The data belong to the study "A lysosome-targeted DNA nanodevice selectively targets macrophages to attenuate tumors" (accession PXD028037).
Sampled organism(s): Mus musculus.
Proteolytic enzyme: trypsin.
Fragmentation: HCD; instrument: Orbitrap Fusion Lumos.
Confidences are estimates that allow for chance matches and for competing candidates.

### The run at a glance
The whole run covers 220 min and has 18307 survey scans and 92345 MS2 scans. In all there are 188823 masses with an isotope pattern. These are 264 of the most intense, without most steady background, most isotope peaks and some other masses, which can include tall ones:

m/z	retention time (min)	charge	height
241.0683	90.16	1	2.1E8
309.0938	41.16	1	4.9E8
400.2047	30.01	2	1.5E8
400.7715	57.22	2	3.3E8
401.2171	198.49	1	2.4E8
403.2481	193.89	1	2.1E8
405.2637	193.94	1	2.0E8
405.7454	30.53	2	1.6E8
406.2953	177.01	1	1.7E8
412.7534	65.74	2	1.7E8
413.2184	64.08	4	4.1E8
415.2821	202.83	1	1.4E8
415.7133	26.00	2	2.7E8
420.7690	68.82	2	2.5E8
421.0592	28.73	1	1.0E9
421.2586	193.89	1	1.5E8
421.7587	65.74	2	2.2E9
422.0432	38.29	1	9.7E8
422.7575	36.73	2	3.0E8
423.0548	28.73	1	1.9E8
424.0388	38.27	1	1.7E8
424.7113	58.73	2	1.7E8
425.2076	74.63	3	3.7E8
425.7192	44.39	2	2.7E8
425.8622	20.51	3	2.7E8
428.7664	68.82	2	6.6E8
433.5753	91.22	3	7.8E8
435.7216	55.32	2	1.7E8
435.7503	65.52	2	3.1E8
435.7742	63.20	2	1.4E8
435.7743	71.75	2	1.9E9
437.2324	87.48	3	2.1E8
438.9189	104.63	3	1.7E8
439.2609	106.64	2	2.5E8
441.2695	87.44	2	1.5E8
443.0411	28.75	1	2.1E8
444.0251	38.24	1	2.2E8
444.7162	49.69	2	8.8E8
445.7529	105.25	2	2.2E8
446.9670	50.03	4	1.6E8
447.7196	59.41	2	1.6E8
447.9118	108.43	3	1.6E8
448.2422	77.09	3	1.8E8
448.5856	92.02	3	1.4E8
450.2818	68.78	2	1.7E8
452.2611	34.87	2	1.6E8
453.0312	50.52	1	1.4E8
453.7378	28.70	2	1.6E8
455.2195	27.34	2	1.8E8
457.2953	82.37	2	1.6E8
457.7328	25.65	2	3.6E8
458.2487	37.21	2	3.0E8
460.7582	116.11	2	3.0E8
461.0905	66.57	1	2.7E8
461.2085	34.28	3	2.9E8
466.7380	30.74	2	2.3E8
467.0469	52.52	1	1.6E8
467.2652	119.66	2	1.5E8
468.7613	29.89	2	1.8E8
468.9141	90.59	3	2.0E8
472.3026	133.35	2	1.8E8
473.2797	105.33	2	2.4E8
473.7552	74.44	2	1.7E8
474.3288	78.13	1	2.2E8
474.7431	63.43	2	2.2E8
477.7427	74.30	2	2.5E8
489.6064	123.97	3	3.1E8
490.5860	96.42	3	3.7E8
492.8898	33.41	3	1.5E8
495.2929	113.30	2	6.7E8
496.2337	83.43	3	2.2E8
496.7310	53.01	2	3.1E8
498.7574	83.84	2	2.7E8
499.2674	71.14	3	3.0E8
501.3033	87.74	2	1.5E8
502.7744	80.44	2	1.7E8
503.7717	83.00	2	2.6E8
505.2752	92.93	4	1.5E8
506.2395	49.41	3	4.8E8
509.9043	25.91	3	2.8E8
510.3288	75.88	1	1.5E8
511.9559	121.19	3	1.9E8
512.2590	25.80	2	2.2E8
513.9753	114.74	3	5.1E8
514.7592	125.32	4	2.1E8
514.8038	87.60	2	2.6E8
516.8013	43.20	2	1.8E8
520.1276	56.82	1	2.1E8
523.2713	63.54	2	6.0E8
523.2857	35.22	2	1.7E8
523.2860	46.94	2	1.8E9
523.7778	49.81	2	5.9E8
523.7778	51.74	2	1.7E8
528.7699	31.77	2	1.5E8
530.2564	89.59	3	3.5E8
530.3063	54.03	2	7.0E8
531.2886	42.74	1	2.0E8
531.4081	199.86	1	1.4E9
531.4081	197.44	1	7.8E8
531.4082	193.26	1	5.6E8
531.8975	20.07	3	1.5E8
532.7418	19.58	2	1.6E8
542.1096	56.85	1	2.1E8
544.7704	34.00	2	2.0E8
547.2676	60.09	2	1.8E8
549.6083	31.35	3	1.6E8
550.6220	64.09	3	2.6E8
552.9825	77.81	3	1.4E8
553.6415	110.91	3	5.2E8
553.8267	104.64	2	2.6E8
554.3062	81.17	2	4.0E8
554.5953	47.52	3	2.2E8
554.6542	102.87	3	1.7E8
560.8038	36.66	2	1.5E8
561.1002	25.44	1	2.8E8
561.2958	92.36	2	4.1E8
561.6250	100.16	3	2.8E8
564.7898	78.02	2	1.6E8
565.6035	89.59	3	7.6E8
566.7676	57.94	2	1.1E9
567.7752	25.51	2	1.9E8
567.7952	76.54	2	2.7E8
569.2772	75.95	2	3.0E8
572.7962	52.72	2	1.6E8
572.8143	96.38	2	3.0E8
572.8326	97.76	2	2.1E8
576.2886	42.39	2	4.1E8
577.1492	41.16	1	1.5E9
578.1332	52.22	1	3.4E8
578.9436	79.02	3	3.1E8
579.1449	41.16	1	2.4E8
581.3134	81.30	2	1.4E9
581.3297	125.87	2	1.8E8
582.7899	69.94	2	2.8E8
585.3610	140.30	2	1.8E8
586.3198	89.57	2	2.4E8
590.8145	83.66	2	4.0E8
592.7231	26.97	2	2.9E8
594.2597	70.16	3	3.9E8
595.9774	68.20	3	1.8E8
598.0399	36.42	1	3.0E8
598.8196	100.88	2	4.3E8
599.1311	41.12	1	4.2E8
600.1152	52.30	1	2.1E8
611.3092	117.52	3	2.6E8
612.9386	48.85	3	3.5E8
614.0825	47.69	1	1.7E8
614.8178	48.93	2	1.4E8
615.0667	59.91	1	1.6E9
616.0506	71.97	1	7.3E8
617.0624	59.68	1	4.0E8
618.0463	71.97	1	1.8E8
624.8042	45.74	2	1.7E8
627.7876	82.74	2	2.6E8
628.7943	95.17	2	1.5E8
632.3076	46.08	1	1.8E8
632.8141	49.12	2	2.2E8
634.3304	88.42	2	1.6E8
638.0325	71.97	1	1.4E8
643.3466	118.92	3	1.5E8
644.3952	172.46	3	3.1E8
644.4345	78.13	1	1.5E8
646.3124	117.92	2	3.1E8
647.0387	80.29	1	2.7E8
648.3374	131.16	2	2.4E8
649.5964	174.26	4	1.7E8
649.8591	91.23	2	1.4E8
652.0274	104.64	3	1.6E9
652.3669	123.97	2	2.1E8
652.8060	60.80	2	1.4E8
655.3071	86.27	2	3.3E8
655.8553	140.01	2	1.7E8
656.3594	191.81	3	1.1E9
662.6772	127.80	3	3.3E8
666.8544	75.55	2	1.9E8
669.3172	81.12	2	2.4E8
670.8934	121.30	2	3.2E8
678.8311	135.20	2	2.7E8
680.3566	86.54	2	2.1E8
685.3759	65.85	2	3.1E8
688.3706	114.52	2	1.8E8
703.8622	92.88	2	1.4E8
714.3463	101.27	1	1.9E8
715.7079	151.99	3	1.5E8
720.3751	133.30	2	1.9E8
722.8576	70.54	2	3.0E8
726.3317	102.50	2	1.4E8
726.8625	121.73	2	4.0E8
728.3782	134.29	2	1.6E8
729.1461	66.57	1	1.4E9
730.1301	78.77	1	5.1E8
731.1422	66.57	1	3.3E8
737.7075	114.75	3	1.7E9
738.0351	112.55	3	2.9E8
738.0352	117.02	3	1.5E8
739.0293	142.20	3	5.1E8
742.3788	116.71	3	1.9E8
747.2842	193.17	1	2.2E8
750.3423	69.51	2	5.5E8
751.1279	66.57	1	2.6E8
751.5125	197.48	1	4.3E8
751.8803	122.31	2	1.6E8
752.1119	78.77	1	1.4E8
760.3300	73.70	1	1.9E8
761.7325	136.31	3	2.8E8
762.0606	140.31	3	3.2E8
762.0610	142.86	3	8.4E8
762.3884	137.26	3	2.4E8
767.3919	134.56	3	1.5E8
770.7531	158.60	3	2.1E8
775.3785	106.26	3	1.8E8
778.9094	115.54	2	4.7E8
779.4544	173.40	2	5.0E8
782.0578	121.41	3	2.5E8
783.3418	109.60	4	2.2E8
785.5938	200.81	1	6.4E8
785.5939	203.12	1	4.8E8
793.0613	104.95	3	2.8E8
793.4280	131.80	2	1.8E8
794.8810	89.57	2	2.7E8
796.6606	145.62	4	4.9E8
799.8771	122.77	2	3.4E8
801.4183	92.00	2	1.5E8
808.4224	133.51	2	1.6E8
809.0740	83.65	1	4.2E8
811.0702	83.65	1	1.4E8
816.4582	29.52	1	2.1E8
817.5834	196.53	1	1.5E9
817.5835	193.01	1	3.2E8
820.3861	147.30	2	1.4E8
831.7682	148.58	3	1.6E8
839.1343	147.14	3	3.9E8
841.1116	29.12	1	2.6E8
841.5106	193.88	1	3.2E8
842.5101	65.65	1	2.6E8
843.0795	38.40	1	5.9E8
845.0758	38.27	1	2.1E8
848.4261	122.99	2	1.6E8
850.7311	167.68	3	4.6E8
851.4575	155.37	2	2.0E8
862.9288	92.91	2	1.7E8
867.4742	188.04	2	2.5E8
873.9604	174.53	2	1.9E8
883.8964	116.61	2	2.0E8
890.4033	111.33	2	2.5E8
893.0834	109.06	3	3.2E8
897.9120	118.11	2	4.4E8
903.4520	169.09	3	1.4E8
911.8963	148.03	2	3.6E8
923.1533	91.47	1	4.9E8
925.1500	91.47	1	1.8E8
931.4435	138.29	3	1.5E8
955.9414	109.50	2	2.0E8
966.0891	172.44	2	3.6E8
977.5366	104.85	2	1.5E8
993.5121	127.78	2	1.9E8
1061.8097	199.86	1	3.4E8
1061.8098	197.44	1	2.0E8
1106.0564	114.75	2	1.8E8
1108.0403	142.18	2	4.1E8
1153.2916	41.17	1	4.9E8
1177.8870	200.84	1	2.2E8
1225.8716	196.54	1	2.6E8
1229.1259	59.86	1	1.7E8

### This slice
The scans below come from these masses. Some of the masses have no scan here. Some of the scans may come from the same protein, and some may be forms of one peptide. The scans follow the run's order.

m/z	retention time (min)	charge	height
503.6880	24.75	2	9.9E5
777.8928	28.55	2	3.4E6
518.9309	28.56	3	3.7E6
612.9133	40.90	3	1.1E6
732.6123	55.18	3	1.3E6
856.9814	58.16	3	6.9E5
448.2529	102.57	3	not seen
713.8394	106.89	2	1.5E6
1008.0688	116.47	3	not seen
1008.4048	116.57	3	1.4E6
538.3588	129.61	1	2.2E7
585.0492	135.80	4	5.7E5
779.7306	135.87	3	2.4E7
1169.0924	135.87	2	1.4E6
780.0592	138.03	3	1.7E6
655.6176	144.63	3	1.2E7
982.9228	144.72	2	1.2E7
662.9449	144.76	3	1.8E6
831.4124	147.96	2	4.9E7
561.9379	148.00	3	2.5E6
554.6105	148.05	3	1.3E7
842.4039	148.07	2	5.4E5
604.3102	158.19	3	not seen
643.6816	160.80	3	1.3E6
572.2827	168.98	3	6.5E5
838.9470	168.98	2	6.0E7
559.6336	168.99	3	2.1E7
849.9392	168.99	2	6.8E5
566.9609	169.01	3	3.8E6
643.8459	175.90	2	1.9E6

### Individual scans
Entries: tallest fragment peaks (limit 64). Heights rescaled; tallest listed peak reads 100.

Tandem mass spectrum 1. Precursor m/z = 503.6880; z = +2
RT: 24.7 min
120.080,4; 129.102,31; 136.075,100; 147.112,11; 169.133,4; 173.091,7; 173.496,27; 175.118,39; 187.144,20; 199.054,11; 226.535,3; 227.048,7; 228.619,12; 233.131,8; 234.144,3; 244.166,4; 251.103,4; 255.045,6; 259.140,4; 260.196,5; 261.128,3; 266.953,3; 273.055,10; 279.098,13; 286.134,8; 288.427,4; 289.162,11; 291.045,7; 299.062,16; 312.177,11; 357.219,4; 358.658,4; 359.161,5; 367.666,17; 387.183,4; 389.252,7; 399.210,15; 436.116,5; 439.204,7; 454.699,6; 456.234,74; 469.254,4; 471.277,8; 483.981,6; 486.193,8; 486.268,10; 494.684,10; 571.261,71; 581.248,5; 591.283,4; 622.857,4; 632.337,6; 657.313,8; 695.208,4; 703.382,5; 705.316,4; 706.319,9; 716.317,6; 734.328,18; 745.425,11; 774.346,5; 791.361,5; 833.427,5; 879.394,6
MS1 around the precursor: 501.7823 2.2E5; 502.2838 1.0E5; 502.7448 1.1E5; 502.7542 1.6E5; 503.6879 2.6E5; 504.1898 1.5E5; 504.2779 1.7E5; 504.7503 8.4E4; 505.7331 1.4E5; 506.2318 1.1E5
Peptide candidates:
#1 C(pyrocam)EYDGSHR, probability 0.75
#2 something unlisted, probability 0.25
From: Prolow-density lipoprotein receptor-related protein 1 (Lrp1, Q91ZX7), if the peptide is right
Peak labels:
mz,ion
136.075,imm Y
175.118,y1
228.619,y4^2+
251.103,YD-28 internal
255.045,b2-18
273.055,b2
279.098,YD internal
286.134,y5^2+
312.177,y2
358.658,y6-18^2+
367.666,y6^2+
399.210,y3
436.116,b3
439.204,y4-17
456.234,y4
494.684,parent-18^2+
571.261,y5
695.208,b6
716.317,y6-18
734.328,y6

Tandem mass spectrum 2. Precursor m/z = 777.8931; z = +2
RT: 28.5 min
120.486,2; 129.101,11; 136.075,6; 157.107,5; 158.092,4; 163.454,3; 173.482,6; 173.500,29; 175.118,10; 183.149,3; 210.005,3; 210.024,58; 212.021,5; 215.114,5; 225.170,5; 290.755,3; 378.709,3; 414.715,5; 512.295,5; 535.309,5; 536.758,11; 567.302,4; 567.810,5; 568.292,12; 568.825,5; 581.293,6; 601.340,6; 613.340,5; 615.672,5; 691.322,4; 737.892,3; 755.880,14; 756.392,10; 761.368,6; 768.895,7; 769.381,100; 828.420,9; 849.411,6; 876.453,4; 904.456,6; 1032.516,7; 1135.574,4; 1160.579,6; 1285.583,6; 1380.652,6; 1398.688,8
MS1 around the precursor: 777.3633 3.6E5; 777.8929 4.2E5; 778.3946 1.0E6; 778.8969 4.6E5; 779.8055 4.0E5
Peptide candidates:
#1 RINQTYQQQYGR, probability 0.99
From: Annexin A4 (Anxa4, P97429)
Peak labels:
mz,ion
136.075,imm Y
157.107,y1-18
158.092,y1-17
175.118,y1
215.114,y2-17
512.295,b4
613.340,b5
691.322,y11-17^2+
768.895,parent-18^2+
769.381,parent-17^2+
904.456,b7
1032.516,b8
1160.579,b9
1285.583,y10
1380.652,b11
1398.688,y11

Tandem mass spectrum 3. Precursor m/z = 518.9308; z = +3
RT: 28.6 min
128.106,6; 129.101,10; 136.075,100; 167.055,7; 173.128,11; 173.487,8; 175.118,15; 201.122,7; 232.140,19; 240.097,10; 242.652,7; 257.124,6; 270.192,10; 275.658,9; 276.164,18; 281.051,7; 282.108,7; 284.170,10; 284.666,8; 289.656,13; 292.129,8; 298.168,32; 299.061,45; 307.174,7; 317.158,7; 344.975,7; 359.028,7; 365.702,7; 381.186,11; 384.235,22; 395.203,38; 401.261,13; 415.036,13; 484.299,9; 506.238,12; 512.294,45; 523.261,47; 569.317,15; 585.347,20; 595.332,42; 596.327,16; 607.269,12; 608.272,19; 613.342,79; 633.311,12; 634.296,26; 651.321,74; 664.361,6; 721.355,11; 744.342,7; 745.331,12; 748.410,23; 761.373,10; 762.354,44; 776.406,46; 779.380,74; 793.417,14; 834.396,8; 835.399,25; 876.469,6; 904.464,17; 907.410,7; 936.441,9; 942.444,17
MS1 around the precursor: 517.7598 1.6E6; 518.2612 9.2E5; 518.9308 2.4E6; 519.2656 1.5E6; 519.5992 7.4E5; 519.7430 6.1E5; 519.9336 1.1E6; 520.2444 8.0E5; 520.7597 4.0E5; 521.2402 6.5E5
Same neutral mass as scan 2, at another charge and at about the same time. Shared peaks include that scan's b4, b5, b7 and y1.
Peptide candidates:
#1 RINQTYQQQYGR, probability 0.99
From: Annexin A4 (Anxa4, P97429)
Peak labels:
mz,ion
136.075,imm Y
175.118,y1
232.140,y2
257.124,QQ internal
270.192,b2
292.129,YQ internal
298.168,b5-18^2+
307.174,b5^2+
384.235,b3
395.203,y3
484.299,a4
506.238,y4-17
512.294,b4
523.261,y4
585.347,a5
595.332,b5-18
613.342,b5
634.296,y5-17
651.321,y5
748.410,a6
762.354,y6-17
776.406,b6
779.380,y6
876.469,a7
904.464,b7
942.444,y7

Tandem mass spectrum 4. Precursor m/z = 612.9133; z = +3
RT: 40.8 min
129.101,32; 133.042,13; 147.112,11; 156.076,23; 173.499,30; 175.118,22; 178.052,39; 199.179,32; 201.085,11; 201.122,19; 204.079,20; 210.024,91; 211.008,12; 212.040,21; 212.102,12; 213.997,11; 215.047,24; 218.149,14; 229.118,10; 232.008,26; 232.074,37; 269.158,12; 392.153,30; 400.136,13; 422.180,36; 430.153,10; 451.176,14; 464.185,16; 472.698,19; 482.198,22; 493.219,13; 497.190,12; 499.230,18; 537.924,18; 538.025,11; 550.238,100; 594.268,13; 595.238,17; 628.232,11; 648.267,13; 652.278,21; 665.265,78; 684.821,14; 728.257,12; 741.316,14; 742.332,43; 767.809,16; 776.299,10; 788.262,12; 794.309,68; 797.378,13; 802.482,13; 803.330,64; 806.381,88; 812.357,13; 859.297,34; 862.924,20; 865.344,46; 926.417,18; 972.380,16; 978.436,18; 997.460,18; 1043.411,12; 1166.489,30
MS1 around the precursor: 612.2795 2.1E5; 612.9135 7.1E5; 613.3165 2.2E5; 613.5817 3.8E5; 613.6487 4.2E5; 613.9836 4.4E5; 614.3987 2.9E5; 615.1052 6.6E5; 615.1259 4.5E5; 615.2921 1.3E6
Peptide candidates:
#1 AC(cam)AC(cam)AHGMLAEDGASC(cam)R, probability 0.99
From: Prolow-density lipoprotein receptor-related protein 1 (Lrp1, Q91ZX7)
Peak labels:
mz,ion
133.042,imm C(cam)
175.118,y1
201.085,AE internal
204.079,a2
232.074,b2
422.180,y3
430.153,b8^2+
493.219,y4
550.238,y5
652.278,y12^2+
665.265,y6
728.257,b7
767.809,y14^2+
776.299,y7-18
794.309,y7
803.330,y15^2+
859.297,b8
865.344,y8
972.380,b9
978.436,y9
1043.411,b10
1166.489,y11

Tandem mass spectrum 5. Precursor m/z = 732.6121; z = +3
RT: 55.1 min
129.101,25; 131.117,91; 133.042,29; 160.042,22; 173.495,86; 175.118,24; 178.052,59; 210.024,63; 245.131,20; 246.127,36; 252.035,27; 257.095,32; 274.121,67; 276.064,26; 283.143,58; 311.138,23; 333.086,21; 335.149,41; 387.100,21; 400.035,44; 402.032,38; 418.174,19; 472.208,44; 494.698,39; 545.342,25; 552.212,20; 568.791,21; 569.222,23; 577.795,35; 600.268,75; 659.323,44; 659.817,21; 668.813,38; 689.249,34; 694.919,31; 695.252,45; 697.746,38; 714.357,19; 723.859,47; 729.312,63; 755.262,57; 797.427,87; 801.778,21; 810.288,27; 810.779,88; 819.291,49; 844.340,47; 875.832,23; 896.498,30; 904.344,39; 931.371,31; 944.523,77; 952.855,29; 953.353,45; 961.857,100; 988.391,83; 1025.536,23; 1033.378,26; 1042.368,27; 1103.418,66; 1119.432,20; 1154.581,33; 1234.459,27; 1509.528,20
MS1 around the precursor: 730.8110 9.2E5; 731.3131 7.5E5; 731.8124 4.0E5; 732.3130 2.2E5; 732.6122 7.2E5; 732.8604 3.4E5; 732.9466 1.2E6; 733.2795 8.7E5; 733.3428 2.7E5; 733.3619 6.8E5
Peptide candidates:
#1 LC(cam)N(deam)GIQDC(cam)MDGSDEGAHC(cam)R, probability 0.99
From: Prolow-density lipoprotein receptor-related protein 1 (Lrp1, Q91ZX7)
Peak labels:
mz,ion
133.042,imm C(cam)
175.118,y1
246.127,a2
274.121,b2
276.064,C(cam)N(deam) internal
333.086,C(cam)N(deam)G internal
335.149,y2
472.208,y3
494.698,y9^2+
552.212,y10^2+
600.268,y5
694.919,y18^3+
695.252,y18^3+ M+1
697.746,y12^2+
729.312,y6
755.262,y13^2+
810.288,y14-18^2+
810.779,y14-17^2+
819.291,y14^2+
844.340,y7
875.832,y15^2+
904.344,y16^2+
931.371,y8
952.855,y17-18^2+
953.353,y17-17^2+
961.857,y17^2+
988.391,y9
1103.418,y10
1234.459,y11
1509.528,y13

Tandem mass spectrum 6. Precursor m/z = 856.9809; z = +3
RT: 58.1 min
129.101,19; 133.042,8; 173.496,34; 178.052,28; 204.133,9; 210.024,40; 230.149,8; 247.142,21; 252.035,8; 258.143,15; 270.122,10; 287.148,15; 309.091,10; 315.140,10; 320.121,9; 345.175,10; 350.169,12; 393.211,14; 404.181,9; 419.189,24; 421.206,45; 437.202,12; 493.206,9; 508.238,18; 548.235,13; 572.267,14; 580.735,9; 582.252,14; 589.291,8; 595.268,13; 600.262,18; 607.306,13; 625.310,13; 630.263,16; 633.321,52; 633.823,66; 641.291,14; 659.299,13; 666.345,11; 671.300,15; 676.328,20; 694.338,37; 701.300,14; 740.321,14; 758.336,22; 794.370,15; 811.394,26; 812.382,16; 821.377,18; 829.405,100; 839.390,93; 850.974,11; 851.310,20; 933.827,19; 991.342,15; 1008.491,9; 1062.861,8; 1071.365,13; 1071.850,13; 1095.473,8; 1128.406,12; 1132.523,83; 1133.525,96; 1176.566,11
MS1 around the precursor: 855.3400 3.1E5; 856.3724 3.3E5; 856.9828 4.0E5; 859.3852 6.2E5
Peptide candidates:
#1 QWLC(cam)DGSDDC(cam)GDGSDEAAHC(cam)EGK, probability 0.90
From: Prolow-density lipoprotein receptor-related protein 1 (Lrp1, Q91ZX7)
Peak labels:
mz,ion
129.101,y1-18
133.042,imm C(cam)
204.133,y2
287.148,a2
315.140,b2
493.206,y4
580.735,y11^2+
630.263,y5
701.300,y6
850.974,parent-18^3+
851.310,parent-17^3+
933.827,y18^2+
991.342,y19^2+
1071.365,y20^2+

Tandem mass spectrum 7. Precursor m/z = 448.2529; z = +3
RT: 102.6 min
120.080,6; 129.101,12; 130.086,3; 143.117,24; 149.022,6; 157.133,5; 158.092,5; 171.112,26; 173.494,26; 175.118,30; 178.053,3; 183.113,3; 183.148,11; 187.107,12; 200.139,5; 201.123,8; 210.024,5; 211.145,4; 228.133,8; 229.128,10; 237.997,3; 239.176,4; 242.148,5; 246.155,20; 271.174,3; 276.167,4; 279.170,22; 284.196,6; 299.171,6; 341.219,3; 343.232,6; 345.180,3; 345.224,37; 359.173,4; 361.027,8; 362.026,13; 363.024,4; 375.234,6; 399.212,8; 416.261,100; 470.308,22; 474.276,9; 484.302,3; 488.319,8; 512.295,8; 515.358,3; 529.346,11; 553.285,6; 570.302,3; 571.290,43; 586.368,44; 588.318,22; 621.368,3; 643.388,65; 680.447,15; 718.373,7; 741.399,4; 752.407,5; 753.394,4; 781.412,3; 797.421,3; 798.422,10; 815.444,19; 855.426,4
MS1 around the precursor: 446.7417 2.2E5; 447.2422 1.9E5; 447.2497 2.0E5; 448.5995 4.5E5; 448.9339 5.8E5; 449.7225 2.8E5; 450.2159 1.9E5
Peptide candidates:
#1 RQNLLDDLVTR, probability 0.90
From: Syntaxin-8 (Stx8, O88983)
Peak labels:
mz,ion
158.092,y1-17
175.118,y1
276.167,y2
375.234,y3
399.212,b3
470.308,y4-18
484.302,a4
488.319,y4
512.295,b4
718.373,y6
855.426,b7

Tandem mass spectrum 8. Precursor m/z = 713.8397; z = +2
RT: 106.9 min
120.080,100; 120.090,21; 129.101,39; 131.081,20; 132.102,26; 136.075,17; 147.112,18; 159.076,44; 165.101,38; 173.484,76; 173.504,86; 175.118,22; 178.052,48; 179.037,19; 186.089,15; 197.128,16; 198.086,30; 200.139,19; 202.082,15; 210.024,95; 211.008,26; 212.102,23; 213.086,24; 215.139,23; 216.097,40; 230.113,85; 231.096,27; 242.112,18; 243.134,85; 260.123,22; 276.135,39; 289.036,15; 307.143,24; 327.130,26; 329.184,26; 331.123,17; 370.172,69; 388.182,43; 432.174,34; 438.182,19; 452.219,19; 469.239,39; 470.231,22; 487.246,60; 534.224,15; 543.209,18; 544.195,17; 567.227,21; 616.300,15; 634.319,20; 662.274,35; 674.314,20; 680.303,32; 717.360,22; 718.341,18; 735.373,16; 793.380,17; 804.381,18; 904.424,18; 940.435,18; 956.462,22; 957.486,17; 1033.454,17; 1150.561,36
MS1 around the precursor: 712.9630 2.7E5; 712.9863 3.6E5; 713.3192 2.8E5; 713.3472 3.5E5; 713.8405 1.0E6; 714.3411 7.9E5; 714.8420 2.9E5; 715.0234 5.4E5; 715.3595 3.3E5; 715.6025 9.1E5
Peptide candidates:
#1 SATQVFTSENTEL, probability 0.99
From: Bridging integrator 2 (Bin2, S4R270)
Peak labels:
mz,ion
120.080,imm F
131.081,a2
132.102,y1
159.076,b2
242.112,b3-18
243.134,y2-18
260.123,b3
329.184,TQV internal
331.123,SEN internal
370.172,b4-18
388.182,b4
432.174,TSEN internal
469.239,b5-18
470.231,b5-17
487.246,b5
616.300,b6-18
634.319,b6
717.360,b7-18
718.341,b7-17
735.373,b7
804.381,b8-18
940.435,y8

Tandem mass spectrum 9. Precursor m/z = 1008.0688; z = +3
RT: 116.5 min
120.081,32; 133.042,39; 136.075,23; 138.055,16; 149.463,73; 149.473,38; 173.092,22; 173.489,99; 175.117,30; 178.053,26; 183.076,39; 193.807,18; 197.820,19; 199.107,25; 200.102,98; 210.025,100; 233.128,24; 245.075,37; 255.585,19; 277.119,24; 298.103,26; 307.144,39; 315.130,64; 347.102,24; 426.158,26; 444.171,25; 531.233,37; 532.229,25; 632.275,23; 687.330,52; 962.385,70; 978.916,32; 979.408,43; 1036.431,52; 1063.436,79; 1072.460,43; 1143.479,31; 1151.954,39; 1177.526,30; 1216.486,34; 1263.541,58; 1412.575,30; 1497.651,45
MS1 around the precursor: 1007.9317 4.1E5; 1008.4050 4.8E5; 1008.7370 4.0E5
Peptide candidates:
#1 AQDEFEC(cam)AN(deam)GEC(cam)ISFSLTC(cam)DGVSHC(cam)K, probability 0.95
From: Prolow-density lipoprotein receptor-related protein 1 (Lrp1, Q91ZX7)
Peak labels:
mz,ion
120.081,imm F
133.042,imm C(cam)
183.076,b2-17
200.102,b2
245.075,DE internal
277.119,EF internal
298.103,b3-17
307.144,y2
315.130,b3
347.102,C(cam)AN(deam) internal
426.158,b4-18
444.171,b4
531.233,y4
532.229,y9^2+
632.275,y11^2+
687.330,y6
962.385,y8
978.916,y17^2+
1036.431,y18^2+
1063.436,y9
1151.954,y20^2+
1216.486,y21^2+
1263.541,y11
1497.651,y13

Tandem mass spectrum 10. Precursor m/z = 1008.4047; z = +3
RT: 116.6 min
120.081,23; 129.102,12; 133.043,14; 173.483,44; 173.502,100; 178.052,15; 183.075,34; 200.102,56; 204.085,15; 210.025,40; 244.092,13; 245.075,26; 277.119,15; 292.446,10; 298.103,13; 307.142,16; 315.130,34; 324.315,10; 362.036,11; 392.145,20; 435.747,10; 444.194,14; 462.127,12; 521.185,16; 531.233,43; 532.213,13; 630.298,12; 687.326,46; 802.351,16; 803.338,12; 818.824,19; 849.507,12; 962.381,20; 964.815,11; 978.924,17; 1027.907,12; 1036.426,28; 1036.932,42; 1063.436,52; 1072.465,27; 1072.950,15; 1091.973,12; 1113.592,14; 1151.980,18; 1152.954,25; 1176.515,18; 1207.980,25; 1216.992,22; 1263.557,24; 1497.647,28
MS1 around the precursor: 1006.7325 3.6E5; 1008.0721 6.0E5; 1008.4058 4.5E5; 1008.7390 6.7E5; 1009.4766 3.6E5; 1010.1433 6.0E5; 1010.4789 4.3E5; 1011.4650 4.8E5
Peptide candidates:
#1 AQDEFEC(cam)AN(deam)GEC(cam)ISFSLTC(cam)DGVSHC(cam)K picked at isotope +1, probability 0.90
From: Prolow-density lipoprotein receptor-related protein 1 (Lrp1, Q91ZX7)
Peak labels:
mz,ion
120.081,imm F
129.102,y1-18
133.043,imm C(cam)
183.075,b2-17
200.102,b2
244.092,QD internal
245.075,DE internal
277.119,EF internal
298.103,b3-17
307.142,y2
315.130,b3
392.145,DEF internal
444.194,y3
462.127,N(deam)GEC(cam) internal
521.185,DEFE internal
531.233,y4
532.213,y9^2+
630.298,y5
687.326,y6
802.351,y7
962.381,y8
978.924,y17^2+
1027.907,y18-17^2+
1036.426,y18^2+
1036.932,y18^2+ M+1
1063.436,y9
1151.980,y20^2+
1176.515,y10
1207.980,y21-17^2+
1263.557,y11
1497.647,y13

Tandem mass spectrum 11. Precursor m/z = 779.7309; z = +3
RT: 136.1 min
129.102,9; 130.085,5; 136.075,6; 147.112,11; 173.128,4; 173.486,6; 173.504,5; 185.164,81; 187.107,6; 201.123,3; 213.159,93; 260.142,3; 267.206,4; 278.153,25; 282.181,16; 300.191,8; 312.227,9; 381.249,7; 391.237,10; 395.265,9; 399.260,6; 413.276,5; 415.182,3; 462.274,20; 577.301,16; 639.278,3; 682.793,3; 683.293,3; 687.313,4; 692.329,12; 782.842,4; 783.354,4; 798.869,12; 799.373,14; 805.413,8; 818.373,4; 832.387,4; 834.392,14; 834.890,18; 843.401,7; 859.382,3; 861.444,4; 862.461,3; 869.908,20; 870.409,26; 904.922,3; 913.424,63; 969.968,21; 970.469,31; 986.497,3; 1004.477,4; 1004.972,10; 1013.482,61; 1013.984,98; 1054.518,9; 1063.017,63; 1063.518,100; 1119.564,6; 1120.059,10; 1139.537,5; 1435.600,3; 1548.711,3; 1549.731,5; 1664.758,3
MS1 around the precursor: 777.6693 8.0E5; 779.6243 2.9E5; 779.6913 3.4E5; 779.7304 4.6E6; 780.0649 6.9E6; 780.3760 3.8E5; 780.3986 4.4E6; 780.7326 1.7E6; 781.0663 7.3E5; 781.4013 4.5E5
Peptide candidates:
#1 VLVSLSAAGRDEGNYLDDALMK, probability 0.99
From: Annexin A4 (Anxa4, P97429)
Peak labels:
mz,ion
129.102,y1-18
130.085,y1-17
136.075,imm Y
147.112,y1
173.128,SL-28 internal
185.164,a2
187.107,VS internal
201.123,SL internal
213.159,b2
260.142,y2-18
278.153,y2
282.181,LVS-18 internal
300.191,LVS internal
312.227,b3
381.249,b4-18
391.237,y3
399.260,b4
413.276,LVSL internal
415.182,LDDA internal
462.274,y4
577.301,y5
692.329,y6
798.869,y14^2+
799.373,y14^2+ M+1
805.413,y7
834.392,y15^2+
834.890,y15^2+ M+1
869.908,y16^2+
870.409,y16^2+ M+1
913.424,y17^2+
969.968,y18^2+
970.469,y18^2+ M+1
1004.477,y19-18^2+
1004.972,y19-17^2+
1013.482,y19^2+
1013.984,y19^2+ M+1
1063.017,y20^2+
1063.518,y20^2+ M+1
1119.564,y21^2+
1120.059,y21^2+ M+1
1139.537,y10

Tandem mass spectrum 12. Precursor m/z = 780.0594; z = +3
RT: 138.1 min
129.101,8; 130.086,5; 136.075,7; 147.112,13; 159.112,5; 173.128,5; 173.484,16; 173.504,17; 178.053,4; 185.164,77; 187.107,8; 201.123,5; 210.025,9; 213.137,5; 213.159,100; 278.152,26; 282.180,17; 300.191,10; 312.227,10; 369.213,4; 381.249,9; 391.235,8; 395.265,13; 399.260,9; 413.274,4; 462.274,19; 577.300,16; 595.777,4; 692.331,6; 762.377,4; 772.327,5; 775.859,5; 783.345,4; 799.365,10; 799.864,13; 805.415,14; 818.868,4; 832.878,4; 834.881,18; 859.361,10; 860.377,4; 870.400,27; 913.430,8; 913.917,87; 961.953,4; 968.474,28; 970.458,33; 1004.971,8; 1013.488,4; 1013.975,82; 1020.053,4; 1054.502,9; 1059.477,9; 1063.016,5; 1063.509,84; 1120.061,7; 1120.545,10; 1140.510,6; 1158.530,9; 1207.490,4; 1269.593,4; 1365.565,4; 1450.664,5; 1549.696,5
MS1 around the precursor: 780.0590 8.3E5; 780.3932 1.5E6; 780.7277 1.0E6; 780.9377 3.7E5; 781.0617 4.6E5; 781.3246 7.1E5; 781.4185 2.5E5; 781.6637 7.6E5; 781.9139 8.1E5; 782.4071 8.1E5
Against scan 11, the neutral mass is about 0.99 Da heavier. Shared peaks include scan 11's b4, y1, y2, y3, y4, y5, y6 and y7. Moved by the same mass, divided by the ion's charge: scan 11's y10 to 1140.510, y14^2+ to 799.365, y15^2+ to 834.881, y16^2+ to 870.400, y17^2+ to 913.917.
Peptide candidates:
#1 VLVSLSAAGRDEGN(deam)YLDDALMK, probability 0.95
From: Annexin A4 (Anxa4, P97429)
Peak labels:
mz,ion
129.101,y1-18
130.086,y1-17
136.075,imm Y
147.112,y1
159.112,VS-28 internal
173.128,SL-28 internal
185.164,a2
187.107,VS internal
201.123,SL internal
213.159,b2
278.152,y2
282.180,LVS-18 internal
300.191,LVS internal
312.227,b3
381.249,b4-18
391.235,y3
399.260,b4
413.274,LVSL internal
462.274,y4
577.300,y5
692.331,y6
799.365,y14^2+
799.864,y14^2+ M+1
805.415,y7
834.881,y15^2+
870.400,y16^2+
913.917,y17^2+
961.953,y18-17^2+
968.474,y8
970.458,y18^2+
1004.971,y19-18^2+
1013.975,y19^2+
1054.502,y20-18^2+
1063.509,y20^2+
1120.061,y21^2+
1140.510,y10

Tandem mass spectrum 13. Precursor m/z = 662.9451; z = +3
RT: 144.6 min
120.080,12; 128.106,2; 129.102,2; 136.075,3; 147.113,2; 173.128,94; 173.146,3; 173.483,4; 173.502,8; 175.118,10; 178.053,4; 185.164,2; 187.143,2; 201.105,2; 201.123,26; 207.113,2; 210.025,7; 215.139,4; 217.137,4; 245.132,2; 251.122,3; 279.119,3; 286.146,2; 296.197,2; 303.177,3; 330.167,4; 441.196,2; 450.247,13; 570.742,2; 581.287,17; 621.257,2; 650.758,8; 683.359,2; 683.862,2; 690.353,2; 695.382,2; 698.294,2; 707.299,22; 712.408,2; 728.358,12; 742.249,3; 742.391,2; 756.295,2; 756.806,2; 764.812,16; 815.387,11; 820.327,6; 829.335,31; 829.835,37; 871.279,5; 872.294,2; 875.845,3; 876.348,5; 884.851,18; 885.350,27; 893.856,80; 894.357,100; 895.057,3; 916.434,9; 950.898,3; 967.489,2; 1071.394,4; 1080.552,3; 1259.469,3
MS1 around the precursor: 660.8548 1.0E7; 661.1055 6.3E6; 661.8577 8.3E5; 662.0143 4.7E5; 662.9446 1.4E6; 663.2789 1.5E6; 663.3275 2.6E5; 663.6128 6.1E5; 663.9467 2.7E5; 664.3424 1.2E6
Peptide candidates:
#1 SLEEDIC(cam)SDTSFMFQR plus a sodium ion in place of a proton (+21.982 Da), site not determined, probability 0.90
From: Annexin A4 (Anxa4, P97429)
Peak labels:
mz,ion
120.080,imm F
173.128,a2
175.118,y1
201.123,b2
251.122,FM-28 internal
279.119,FM internal
303.177,y2
330.167,b3
441.196,b4-18
450.247,y3
570.742,y9^2+
581.287,y4
650.758,y10^2+
698.294,y11-18^2+
707.299,y11^2+
728.358,y5
756.295,y12-17^2+
764.812,y12^2+
815.387,y6
820.327,y13-18^2+
829.335,y13^2+
829.835,y13^2+ M+1
884.851,y14-18^2+
885.350,y14-17^2+
893.856,y14^2+
894.357,y14^2+ M+1
916.434,y7
1071.394,b9
1259.469,b11

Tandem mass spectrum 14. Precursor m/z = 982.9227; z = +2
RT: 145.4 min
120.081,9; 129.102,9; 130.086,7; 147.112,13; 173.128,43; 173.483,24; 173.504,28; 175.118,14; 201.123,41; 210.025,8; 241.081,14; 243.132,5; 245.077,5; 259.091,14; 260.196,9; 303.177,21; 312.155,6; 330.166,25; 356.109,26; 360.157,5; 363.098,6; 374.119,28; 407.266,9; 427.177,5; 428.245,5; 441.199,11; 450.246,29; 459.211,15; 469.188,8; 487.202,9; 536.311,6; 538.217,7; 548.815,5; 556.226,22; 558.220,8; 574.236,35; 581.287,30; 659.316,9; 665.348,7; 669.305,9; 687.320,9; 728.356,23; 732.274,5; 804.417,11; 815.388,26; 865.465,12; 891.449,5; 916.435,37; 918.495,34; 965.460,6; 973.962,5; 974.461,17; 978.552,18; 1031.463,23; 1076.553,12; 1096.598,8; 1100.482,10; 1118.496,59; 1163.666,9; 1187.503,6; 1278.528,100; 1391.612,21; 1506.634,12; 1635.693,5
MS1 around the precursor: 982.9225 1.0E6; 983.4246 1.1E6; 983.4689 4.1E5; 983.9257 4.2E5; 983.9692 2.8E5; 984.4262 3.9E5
Compared with scan 13, this peptide measures about 21.98 Da lighter. Recurring here: scan 13's b3, y1, y2, y3, y4, y5, y6 and y7.
Peptide candidates:
#1 SLEEDIC(cam)SDTSFMFQR, probability 0.99
From: Annexin A4 (Anxa4, P97429)
Peak labels:
mz,ion
120.081,imm F
173.128,a2
175.118,y1
201.123,b2
241.081,EE-18 internal
243.132,LE internal
245.077,ED internal
259.091,EE internal
303.177,y2
312.155,b3-18
330.166,b3
356.109,EED-18 internal
363.098,C(cam)SD internal
374.119,EED internal
441.199,b4-18
450.246,y3
459.211,b4
487.202,LEED internal
556.226,b5-18
574.236,b5
581.287,y4
669.305,b6-18
687.320,b6
728.356,y5
815.388,y6
916.435,y7
1031.463,y8
1100.482,y9-18
1118.496,y9
1278.528,y10
1391.612,y11
1506.634,y12
1635.693,y13

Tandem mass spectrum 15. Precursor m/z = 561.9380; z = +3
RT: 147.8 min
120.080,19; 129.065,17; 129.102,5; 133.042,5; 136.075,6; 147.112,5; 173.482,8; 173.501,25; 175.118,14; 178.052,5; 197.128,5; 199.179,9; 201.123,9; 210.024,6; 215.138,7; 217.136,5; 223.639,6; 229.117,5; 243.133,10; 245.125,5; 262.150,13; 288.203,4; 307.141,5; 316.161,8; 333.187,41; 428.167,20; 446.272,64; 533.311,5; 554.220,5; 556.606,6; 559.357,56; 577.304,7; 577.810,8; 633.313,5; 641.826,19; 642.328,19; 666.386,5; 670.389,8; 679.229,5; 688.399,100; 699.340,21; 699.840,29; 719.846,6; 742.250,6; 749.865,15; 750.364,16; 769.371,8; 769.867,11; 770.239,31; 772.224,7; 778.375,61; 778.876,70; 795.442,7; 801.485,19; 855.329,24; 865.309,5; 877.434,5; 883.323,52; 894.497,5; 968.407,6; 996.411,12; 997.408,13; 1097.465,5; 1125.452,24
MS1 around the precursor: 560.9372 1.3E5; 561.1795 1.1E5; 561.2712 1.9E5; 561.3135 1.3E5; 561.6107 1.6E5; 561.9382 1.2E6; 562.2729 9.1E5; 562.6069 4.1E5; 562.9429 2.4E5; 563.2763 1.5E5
Peptide candidates:
#1 GAGTDEGC(cam)LIEILASR + a sodium ion in place of a proton (+21.982 Da) (site open), probability 0.90
From: Annexin A4 (Anxa4, P97429)
Peak labels:
mz,ion
129.065,b2
133.042,imm C(cam)
175.118,y1
215.138,IE-28 internal
223.639,y4^2+
243.133,IE internal
245.125,y2-17
262.150,y2
316.161,y3-17
333.187,y3
446.272,y4
559.357,y5
633.313,y11-17^2+
641.826,y11^2+
642.328,y11^2+ M+1
670.389,y6-18
688.399,y6
699.340,y12^2+
699.840,y12^2+ M+1
749.865,y13^2+
750.364,y13^2+ M+1
769.371,y14-18^2+
769.867,y14-17^2+
770.239,b8
778.375,y14^2+
778.876,y14^2+ M+1
801.485,y7
855.329,a9
865.309,b9-18
883.323,b9
968.407,a10
996.411,b10
997.408,b10 M+1
1125.452,b11

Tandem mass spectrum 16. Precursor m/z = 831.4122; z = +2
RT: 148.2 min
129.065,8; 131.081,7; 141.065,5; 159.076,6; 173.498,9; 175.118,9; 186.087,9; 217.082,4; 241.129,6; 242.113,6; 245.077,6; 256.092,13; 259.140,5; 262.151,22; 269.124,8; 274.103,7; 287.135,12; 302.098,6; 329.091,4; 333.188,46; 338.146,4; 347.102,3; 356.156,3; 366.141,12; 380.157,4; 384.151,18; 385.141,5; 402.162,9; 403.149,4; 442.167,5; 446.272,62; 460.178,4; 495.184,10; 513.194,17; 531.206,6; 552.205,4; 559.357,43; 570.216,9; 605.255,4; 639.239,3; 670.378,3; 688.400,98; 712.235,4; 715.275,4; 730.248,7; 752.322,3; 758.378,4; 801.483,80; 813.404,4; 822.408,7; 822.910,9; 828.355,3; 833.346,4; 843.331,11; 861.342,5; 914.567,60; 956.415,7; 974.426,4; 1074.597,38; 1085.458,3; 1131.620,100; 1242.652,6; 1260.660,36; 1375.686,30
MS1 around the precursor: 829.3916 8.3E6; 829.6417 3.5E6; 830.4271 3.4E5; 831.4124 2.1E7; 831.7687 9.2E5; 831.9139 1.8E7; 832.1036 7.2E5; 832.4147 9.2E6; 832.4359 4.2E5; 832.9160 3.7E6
Relative to scan 15, the neutral mass is about 21.98 Da lighter. The peaks in common include scan 15's b2, y1, y2, y3, y4, y5, y6 and y7. Shifted by that mass: that scan's b9 to 861.342, b10 to 974.426.
Peptide candidates:
#1 GAGTDEGC(cam)LIEILASR, probability 0.99
From: Annexin A4 (Anxa4, P97429)
Peak labels:
mz,ion
129.065,b2
131.081,GT-28 internal
141.065,GT-18 internal
159.076,GT internal
175.118,y1
186.087,b3
217.082,TD internal
245.077,DE internal
256.092,GTD-18 internal
259.140,a4
262.151,y2
269.124,b4-18
274.103,GTD internal
287.135,b4
302.098,DEG internal
329.091,EGC(cam)-18 internal
333.188,y3
347.102,EGC(cam) internal
384.151,b5-18
402.162,b5
403.149,GTDE internal
446.272,y4
513.194,b6-18
531.206,b6
559.357,y5
570.216,b7-18
688.400,y6
730.248,b8-18
758.378,y14-18^2+
801.483,y7
822.408,parent-18^2+
822.910,parent-18^2+ M+1
833.346,a9
843.331,b9-18
861.342,b9
914.567,y8
956.415,b10-18
974.426,b10
1074.597,y9
1085.458,b11-18
1131.620,y10
1242.652,y11-18
1260.660,y11
1375.686,y12

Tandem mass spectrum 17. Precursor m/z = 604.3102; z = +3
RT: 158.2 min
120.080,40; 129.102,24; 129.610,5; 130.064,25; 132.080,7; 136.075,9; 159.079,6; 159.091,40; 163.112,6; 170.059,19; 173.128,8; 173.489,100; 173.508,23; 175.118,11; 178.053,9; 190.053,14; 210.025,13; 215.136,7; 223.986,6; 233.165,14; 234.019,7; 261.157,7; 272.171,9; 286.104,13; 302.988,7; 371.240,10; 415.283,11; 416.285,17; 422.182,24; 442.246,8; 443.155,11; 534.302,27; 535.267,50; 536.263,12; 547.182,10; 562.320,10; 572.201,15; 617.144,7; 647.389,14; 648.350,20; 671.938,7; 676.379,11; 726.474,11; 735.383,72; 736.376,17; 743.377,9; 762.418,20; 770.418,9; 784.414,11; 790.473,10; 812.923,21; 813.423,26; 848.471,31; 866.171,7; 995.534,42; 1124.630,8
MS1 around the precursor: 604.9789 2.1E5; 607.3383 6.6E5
Peptide candidates:
#1 WGTDEVKFLSILC(cam)SR, probability 0.99
From: Annexin A4 (Anxa4, P97429)
Peak labels:
mz,ion
120.080,imm F
159.091,imm W
175.118,y1
422.182,y3
535.267,y4
562.320,y9^2+
648.350,y5
676.379,y11^2+
735.383,y6
784.414,y13^2+
812.923,y14^2+
813.423,y14^2+ M+1
848.471,y7
995.534,y8

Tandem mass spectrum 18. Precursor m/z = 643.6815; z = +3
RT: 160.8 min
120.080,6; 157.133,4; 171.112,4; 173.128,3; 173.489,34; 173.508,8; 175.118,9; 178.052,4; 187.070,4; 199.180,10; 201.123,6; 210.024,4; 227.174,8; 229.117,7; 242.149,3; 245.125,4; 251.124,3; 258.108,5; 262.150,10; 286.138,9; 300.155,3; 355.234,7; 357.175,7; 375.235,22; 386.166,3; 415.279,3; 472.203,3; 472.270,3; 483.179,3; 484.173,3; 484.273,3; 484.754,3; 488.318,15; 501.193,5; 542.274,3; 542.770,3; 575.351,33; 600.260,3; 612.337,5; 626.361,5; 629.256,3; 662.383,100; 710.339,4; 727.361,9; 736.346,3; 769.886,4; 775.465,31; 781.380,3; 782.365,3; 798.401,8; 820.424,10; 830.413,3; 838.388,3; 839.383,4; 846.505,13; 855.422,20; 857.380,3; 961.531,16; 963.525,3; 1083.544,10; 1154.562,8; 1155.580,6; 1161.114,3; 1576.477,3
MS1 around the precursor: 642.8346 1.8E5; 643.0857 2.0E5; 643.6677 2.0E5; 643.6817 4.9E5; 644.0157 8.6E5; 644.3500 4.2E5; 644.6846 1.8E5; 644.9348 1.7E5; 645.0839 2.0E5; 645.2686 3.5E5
Peptide candidates:
#1 IIQEQDAGLDALSSIISR, probability 0.99
From: Syntaxin-8 (Stx8, O88983)
Peak labels:
mz,ion
171.112,GL internal
173.128,LS-28 internal
175.118,y1
187.070,DA internal
199.180,a2
201.123,LS internal
227.174,b2
229.117,LD internal
242.149,IQ internal
245.125,y2-17
258.108,QE internal
262.150,y2
286.138,GLD internal
300.155,LDA internal
355.234,b3
357.175,DAGL internal
375.235,y3
386.166,QEQ internal
472.270,y9-18^2+
484.273,b4
488.318,y4
501.193,QEQD internal
575.351,y5
612.337,b5
662.383,y6
710.339,b6-17
727.361,b6
775.465,y7
781.380,b7-17
798.401,b7
838.388,b8-17
846.505,y8
855.422,b8
961.531,y9
1083.544,b10
1154.562,b11

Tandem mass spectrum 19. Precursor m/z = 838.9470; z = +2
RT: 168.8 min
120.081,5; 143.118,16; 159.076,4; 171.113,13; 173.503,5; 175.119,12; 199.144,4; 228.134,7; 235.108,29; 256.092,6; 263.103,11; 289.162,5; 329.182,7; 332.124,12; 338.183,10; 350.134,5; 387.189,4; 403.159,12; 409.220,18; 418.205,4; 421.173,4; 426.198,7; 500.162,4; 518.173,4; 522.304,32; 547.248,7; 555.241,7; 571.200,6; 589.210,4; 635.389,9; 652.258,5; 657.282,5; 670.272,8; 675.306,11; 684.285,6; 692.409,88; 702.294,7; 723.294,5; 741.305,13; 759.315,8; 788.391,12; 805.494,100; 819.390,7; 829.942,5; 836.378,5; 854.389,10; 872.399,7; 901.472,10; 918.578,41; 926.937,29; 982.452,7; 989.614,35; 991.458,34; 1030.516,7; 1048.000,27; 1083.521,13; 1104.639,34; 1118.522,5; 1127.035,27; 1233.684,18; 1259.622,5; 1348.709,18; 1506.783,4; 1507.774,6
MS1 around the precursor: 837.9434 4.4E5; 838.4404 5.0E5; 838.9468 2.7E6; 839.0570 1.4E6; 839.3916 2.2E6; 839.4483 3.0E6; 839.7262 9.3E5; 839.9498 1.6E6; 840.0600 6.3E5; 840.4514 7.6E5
Peptide candidates:
#1 GLGTDEDAIIGILAYR, probability 0.99
From: Annexin A4 (Anxa4, P97429)
Peak labels:
mz,ion
143.118,a2
159.076,GT internal
171.113,b2
175.119,y1
228.134,b3
235.108,AY internal
329.182,b4
338.183,y2
387.189,LGTD internal
409.220,y3
426.198,b5-18
522.304,y4
555.241,b6-18
635.389,y5
670.272,b7-18
692.409,y6
741.305,b8-18
759.315,b8
805.494,y7
829.942,parent-18^2+
854.389,b9-18
872.399,b9
918.578,y8
989.614,y9
1104.639,y10
1233.684,y11
1348.709,y12
1506.783,y14
1507.774,y14 M+1

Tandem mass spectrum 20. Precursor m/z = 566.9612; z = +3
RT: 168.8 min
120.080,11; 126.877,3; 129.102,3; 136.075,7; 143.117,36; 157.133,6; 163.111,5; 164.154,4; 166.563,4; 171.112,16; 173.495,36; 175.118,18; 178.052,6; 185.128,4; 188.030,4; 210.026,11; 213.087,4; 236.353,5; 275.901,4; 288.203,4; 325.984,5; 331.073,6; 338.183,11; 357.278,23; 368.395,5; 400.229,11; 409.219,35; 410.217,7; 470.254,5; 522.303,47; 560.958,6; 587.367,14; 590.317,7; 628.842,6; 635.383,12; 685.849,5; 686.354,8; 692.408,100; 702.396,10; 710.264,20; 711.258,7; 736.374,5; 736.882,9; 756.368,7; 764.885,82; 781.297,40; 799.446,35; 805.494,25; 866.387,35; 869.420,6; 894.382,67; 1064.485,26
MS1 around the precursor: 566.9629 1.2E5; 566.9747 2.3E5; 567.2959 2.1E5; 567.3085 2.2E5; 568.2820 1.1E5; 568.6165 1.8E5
Against scan 19, this peptide measures about 21.98 Da heavier. Shared peaks include that scan's b2, y1, y2, y3, y4, y5, y6 and y7. Moved by the same mass: scan 19's b8 to 781.297, b9 to 894.382.
Peptide candidates:
#1 GLGTDEDAIIGILAYR plus a sodium ion in place of a proton (+21.982 Da), site not determined, probability 0.90
From: Annexin A4 (Anxa4, P97429)
Peak labels:
mz,ion
136.075,imm Y
143.117,a2
157.133,AI-28 internal
171.112,b2
175.118,y1
185.128,AI internal
338.183,y2
409.219,y3
522.303,y4
560.958,parent-18^3+
635.383,y5
685.849,y12^2+
686.354,y12^2+ M+1
692.408,y6
710.264,b7
736.374,y13^2+
736.882,y13^2+ M+1
756.368,y14-17^2+
764.885,y14^2+
781.297,b8
805.494,y7
866.387,a9
894.382,b9
1064.485,b11

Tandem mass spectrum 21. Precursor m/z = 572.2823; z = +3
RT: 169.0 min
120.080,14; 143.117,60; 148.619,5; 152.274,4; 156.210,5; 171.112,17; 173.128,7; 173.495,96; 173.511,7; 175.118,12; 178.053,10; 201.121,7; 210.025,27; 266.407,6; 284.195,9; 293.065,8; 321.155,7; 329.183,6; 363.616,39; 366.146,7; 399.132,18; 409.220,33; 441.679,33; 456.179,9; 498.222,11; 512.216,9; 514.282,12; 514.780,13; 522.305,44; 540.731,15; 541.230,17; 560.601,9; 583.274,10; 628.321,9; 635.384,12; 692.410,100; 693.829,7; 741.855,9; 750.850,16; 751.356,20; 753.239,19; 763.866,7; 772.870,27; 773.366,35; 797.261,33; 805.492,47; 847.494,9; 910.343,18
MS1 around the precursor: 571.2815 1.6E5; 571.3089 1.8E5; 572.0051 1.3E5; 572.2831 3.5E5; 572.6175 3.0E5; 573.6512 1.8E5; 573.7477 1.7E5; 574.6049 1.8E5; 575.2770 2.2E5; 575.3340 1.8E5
Against scan 19, this peptide measures about 37.95 Da heavier. Recurring here: scan 19's b2, b4, y1, y3, y4, y5, y6 and y7. Moved by the same mass: scan 19's b8 to 797.261, b9 to 910.343.
Peptide candidates:
#1 GLGTDEDAIIGILAYR + a calcium ion in place of two protons (+37.947 Da) (site open), probability 0.90
From: Annexin A4 (Anxa4, P97429)
Peak labels:
mz,ion
143.117,a2
171.112,b2
175.118,y1
284.195,IIG internal
321.155,y2-17
329.183,b4
409.220,y3
522.305,y4
635.384,y5
692.410,y6
693.829,y12^2+
763.866,y14-18^2+
772.870,y14^2+
773.366,y14^2+ M+1
797.261,b8
805.492,y7
910.343,b9

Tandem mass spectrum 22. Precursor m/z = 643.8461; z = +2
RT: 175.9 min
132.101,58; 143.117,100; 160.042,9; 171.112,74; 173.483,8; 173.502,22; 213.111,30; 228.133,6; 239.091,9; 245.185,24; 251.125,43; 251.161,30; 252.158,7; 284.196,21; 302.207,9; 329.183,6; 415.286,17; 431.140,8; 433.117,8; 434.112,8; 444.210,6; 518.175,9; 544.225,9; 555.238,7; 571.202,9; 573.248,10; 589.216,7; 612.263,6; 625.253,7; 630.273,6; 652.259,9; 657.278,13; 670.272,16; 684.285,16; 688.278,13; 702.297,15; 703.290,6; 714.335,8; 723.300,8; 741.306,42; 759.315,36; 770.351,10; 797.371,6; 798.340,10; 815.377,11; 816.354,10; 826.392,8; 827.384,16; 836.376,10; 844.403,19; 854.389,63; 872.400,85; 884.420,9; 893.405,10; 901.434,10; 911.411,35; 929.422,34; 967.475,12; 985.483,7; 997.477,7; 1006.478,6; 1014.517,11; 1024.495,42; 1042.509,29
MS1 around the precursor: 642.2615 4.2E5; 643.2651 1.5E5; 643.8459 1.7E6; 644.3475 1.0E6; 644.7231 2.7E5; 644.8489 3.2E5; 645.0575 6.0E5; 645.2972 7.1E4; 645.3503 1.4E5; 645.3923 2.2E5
Against scan 19, this peptide measures about 390.20 Da lighter. Recurring here: that scan's b2, b3, b4, b8 and b9. Shifted by that mass: scan 19's y4 to 132.101 (y1 here), y5 to 245.185 (y2 here), y6 to 302.207 (y3 here), y7 to 415.286 (y4 here).
Peptide candidates:
#1 GLGTDEDAIIGIL, probability 0.99
From: Annexin A4 (Anxa4, P97429)
Peak labels:
mz,ion
132.101,y1
143.117,a2
171.112,b2
228.133,b3
245.185,y2
284.196,y3-18
302.207,y3
329.183,b4
415.286,y4
431.140,DEDA internal
444.210,b5
555.238,b6-18
573.248,b6
670.272,b7-18
688.278,b7
741.306,b8-18
759.315,b8
844.403,a9
854.389,b9-18
872.400,b9
967.475,b10-18
985.483,b10
1024.495,b11-18
1042.509,b11

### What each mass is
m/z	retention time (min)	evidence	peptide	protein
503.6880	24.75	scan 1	C(pyrocam)EYDGSHR (uncertain)	Lrp1, if the peptide is right
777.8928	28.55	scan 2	RINQTYQQQYGR	Anxa4
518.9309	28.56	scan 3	RINQTYQQQYGR	Anxa4
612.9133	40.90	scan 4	AC(cam)AC(cam)AHGMLAEDGASC(cam)R	Lrp1
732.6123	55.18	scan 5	LC(cam)N(deam)GIQDC(cam)MDGSDEGAHC(cam)R	Lrp1
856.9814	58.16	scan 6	QWLC(cam)DGSDDC(cam)GDGSDEAAHC(cam)EGK	Lrp1
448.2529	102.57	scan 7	RQNLLDDLVTR	Stx8
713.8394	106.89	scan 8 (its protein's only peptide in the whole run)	SATQVFTSENTEL	Bin2 (rests on one peptide)
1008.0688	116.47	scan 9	AQDEFEC(cam)AN(deam)GEC(cam)ISFSLTC(cam)DGVSHC(cam)K	Lrp1
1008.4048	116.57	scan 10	AQDEFEC(cam)AN(deam)GEC(cam)ISFSLTC(cam)DGVSHC(cam)K picked at isotope +1	Lrp1
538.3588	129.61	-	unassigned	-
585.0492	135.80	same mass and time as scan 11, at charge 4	VLVSLSAAGRDEGNYLDDALMK	Anxa4
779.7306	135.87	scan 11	VLVSLSAAGRDEGNYLDDALMK	Anxa4
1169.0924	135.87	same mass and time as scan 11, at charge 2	VLVSLSAAGRDEGNYLDDALMK	Anxa4
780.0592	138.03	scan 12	VLVSLSAAGRDEGN(deam)YLDDALMK	Anxa4
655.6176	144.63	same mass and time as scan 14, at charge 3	SLEEDIC(cam)SDTSFMFQR	Anxa4
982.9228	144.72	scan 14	SLEEDIC(cam)SDTSFMFQR	Anxa4
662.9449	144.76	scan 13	SLEEDIC(cam)SDTSFMFQR and a sodium ion in place of a proton (+21.982 Da), position not fixed by the fragments	Anxa4
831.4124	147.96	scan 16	GAGTDEGC(cam)LIEILASR	Anxa4
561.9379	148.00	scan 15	GAGTDEGC(cam)LIEILASR + a sodium ion in place of a proton (+21.982 Da) (site open)	Anxa4
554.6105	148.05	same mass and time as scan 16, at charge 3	GAGTDEGC(cam)LIEILASR	Anxa4
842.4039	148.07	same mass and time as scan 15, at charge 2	GAGTDEGC(cam)LIEILASR + a sodium ion in place of a proton (+21.982 Da) (site open)	Anxa4
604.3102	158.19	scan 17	WGTDEVKFLSILC(cam)SR	Anxa4
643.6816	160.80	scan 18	IIQEQDAGLDALSSIISR	Stx8
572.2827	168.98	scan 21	GLGTDEDAIIGILAYR with a calcium ion in place of two protons (+37.947 Da) (unlocalised)	Anxa4
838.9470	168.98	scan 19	GLGTDEDAIIGILAYR	Anxa4
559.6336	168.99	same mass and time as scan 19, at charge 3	GLGTDEDAIIGILAYR	Anxa4
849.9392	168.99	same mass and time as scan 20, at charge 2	GLGTDEDAIIGILAYR + a sodium ion in place of a proton (+21.982 Da) (site open)	Anxa4
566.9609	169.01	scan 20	GLGTDEDAIIGILAYR, carrying a sodium ion in place of a proton (+21.982 Da) at an undetermined site	Anxa4
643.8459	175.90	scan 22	GLGTDEDAIIGIL	Anxa4

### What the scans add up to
- Scans 2, 3, 11, 12, 13, 14, 15, 16, 17, 19, 20, 21 and 22: 7 peptides of Annexin A4 (Anxa4, P97429). These scans cover residues 29-44, 101-116, 123-172 and 186-200 of its 319 residues.
- Scans 4, 5, 6, 9 and 10: 4 peptides of Prolow-density lipoprotein receptor-related protein 1 (Lrp1, Q91ZX7). These scans cover residues 92-110, 2180-2196, 2527-2552 and 2751-2773 of its 4545 residues. Scan 1 may belong here too.
- Scans 7 and 18: 2 peptides of Syntaxin-8 (Stx8, O88983). These scans cover residues 79-89 and 147-164 of its 236 residues.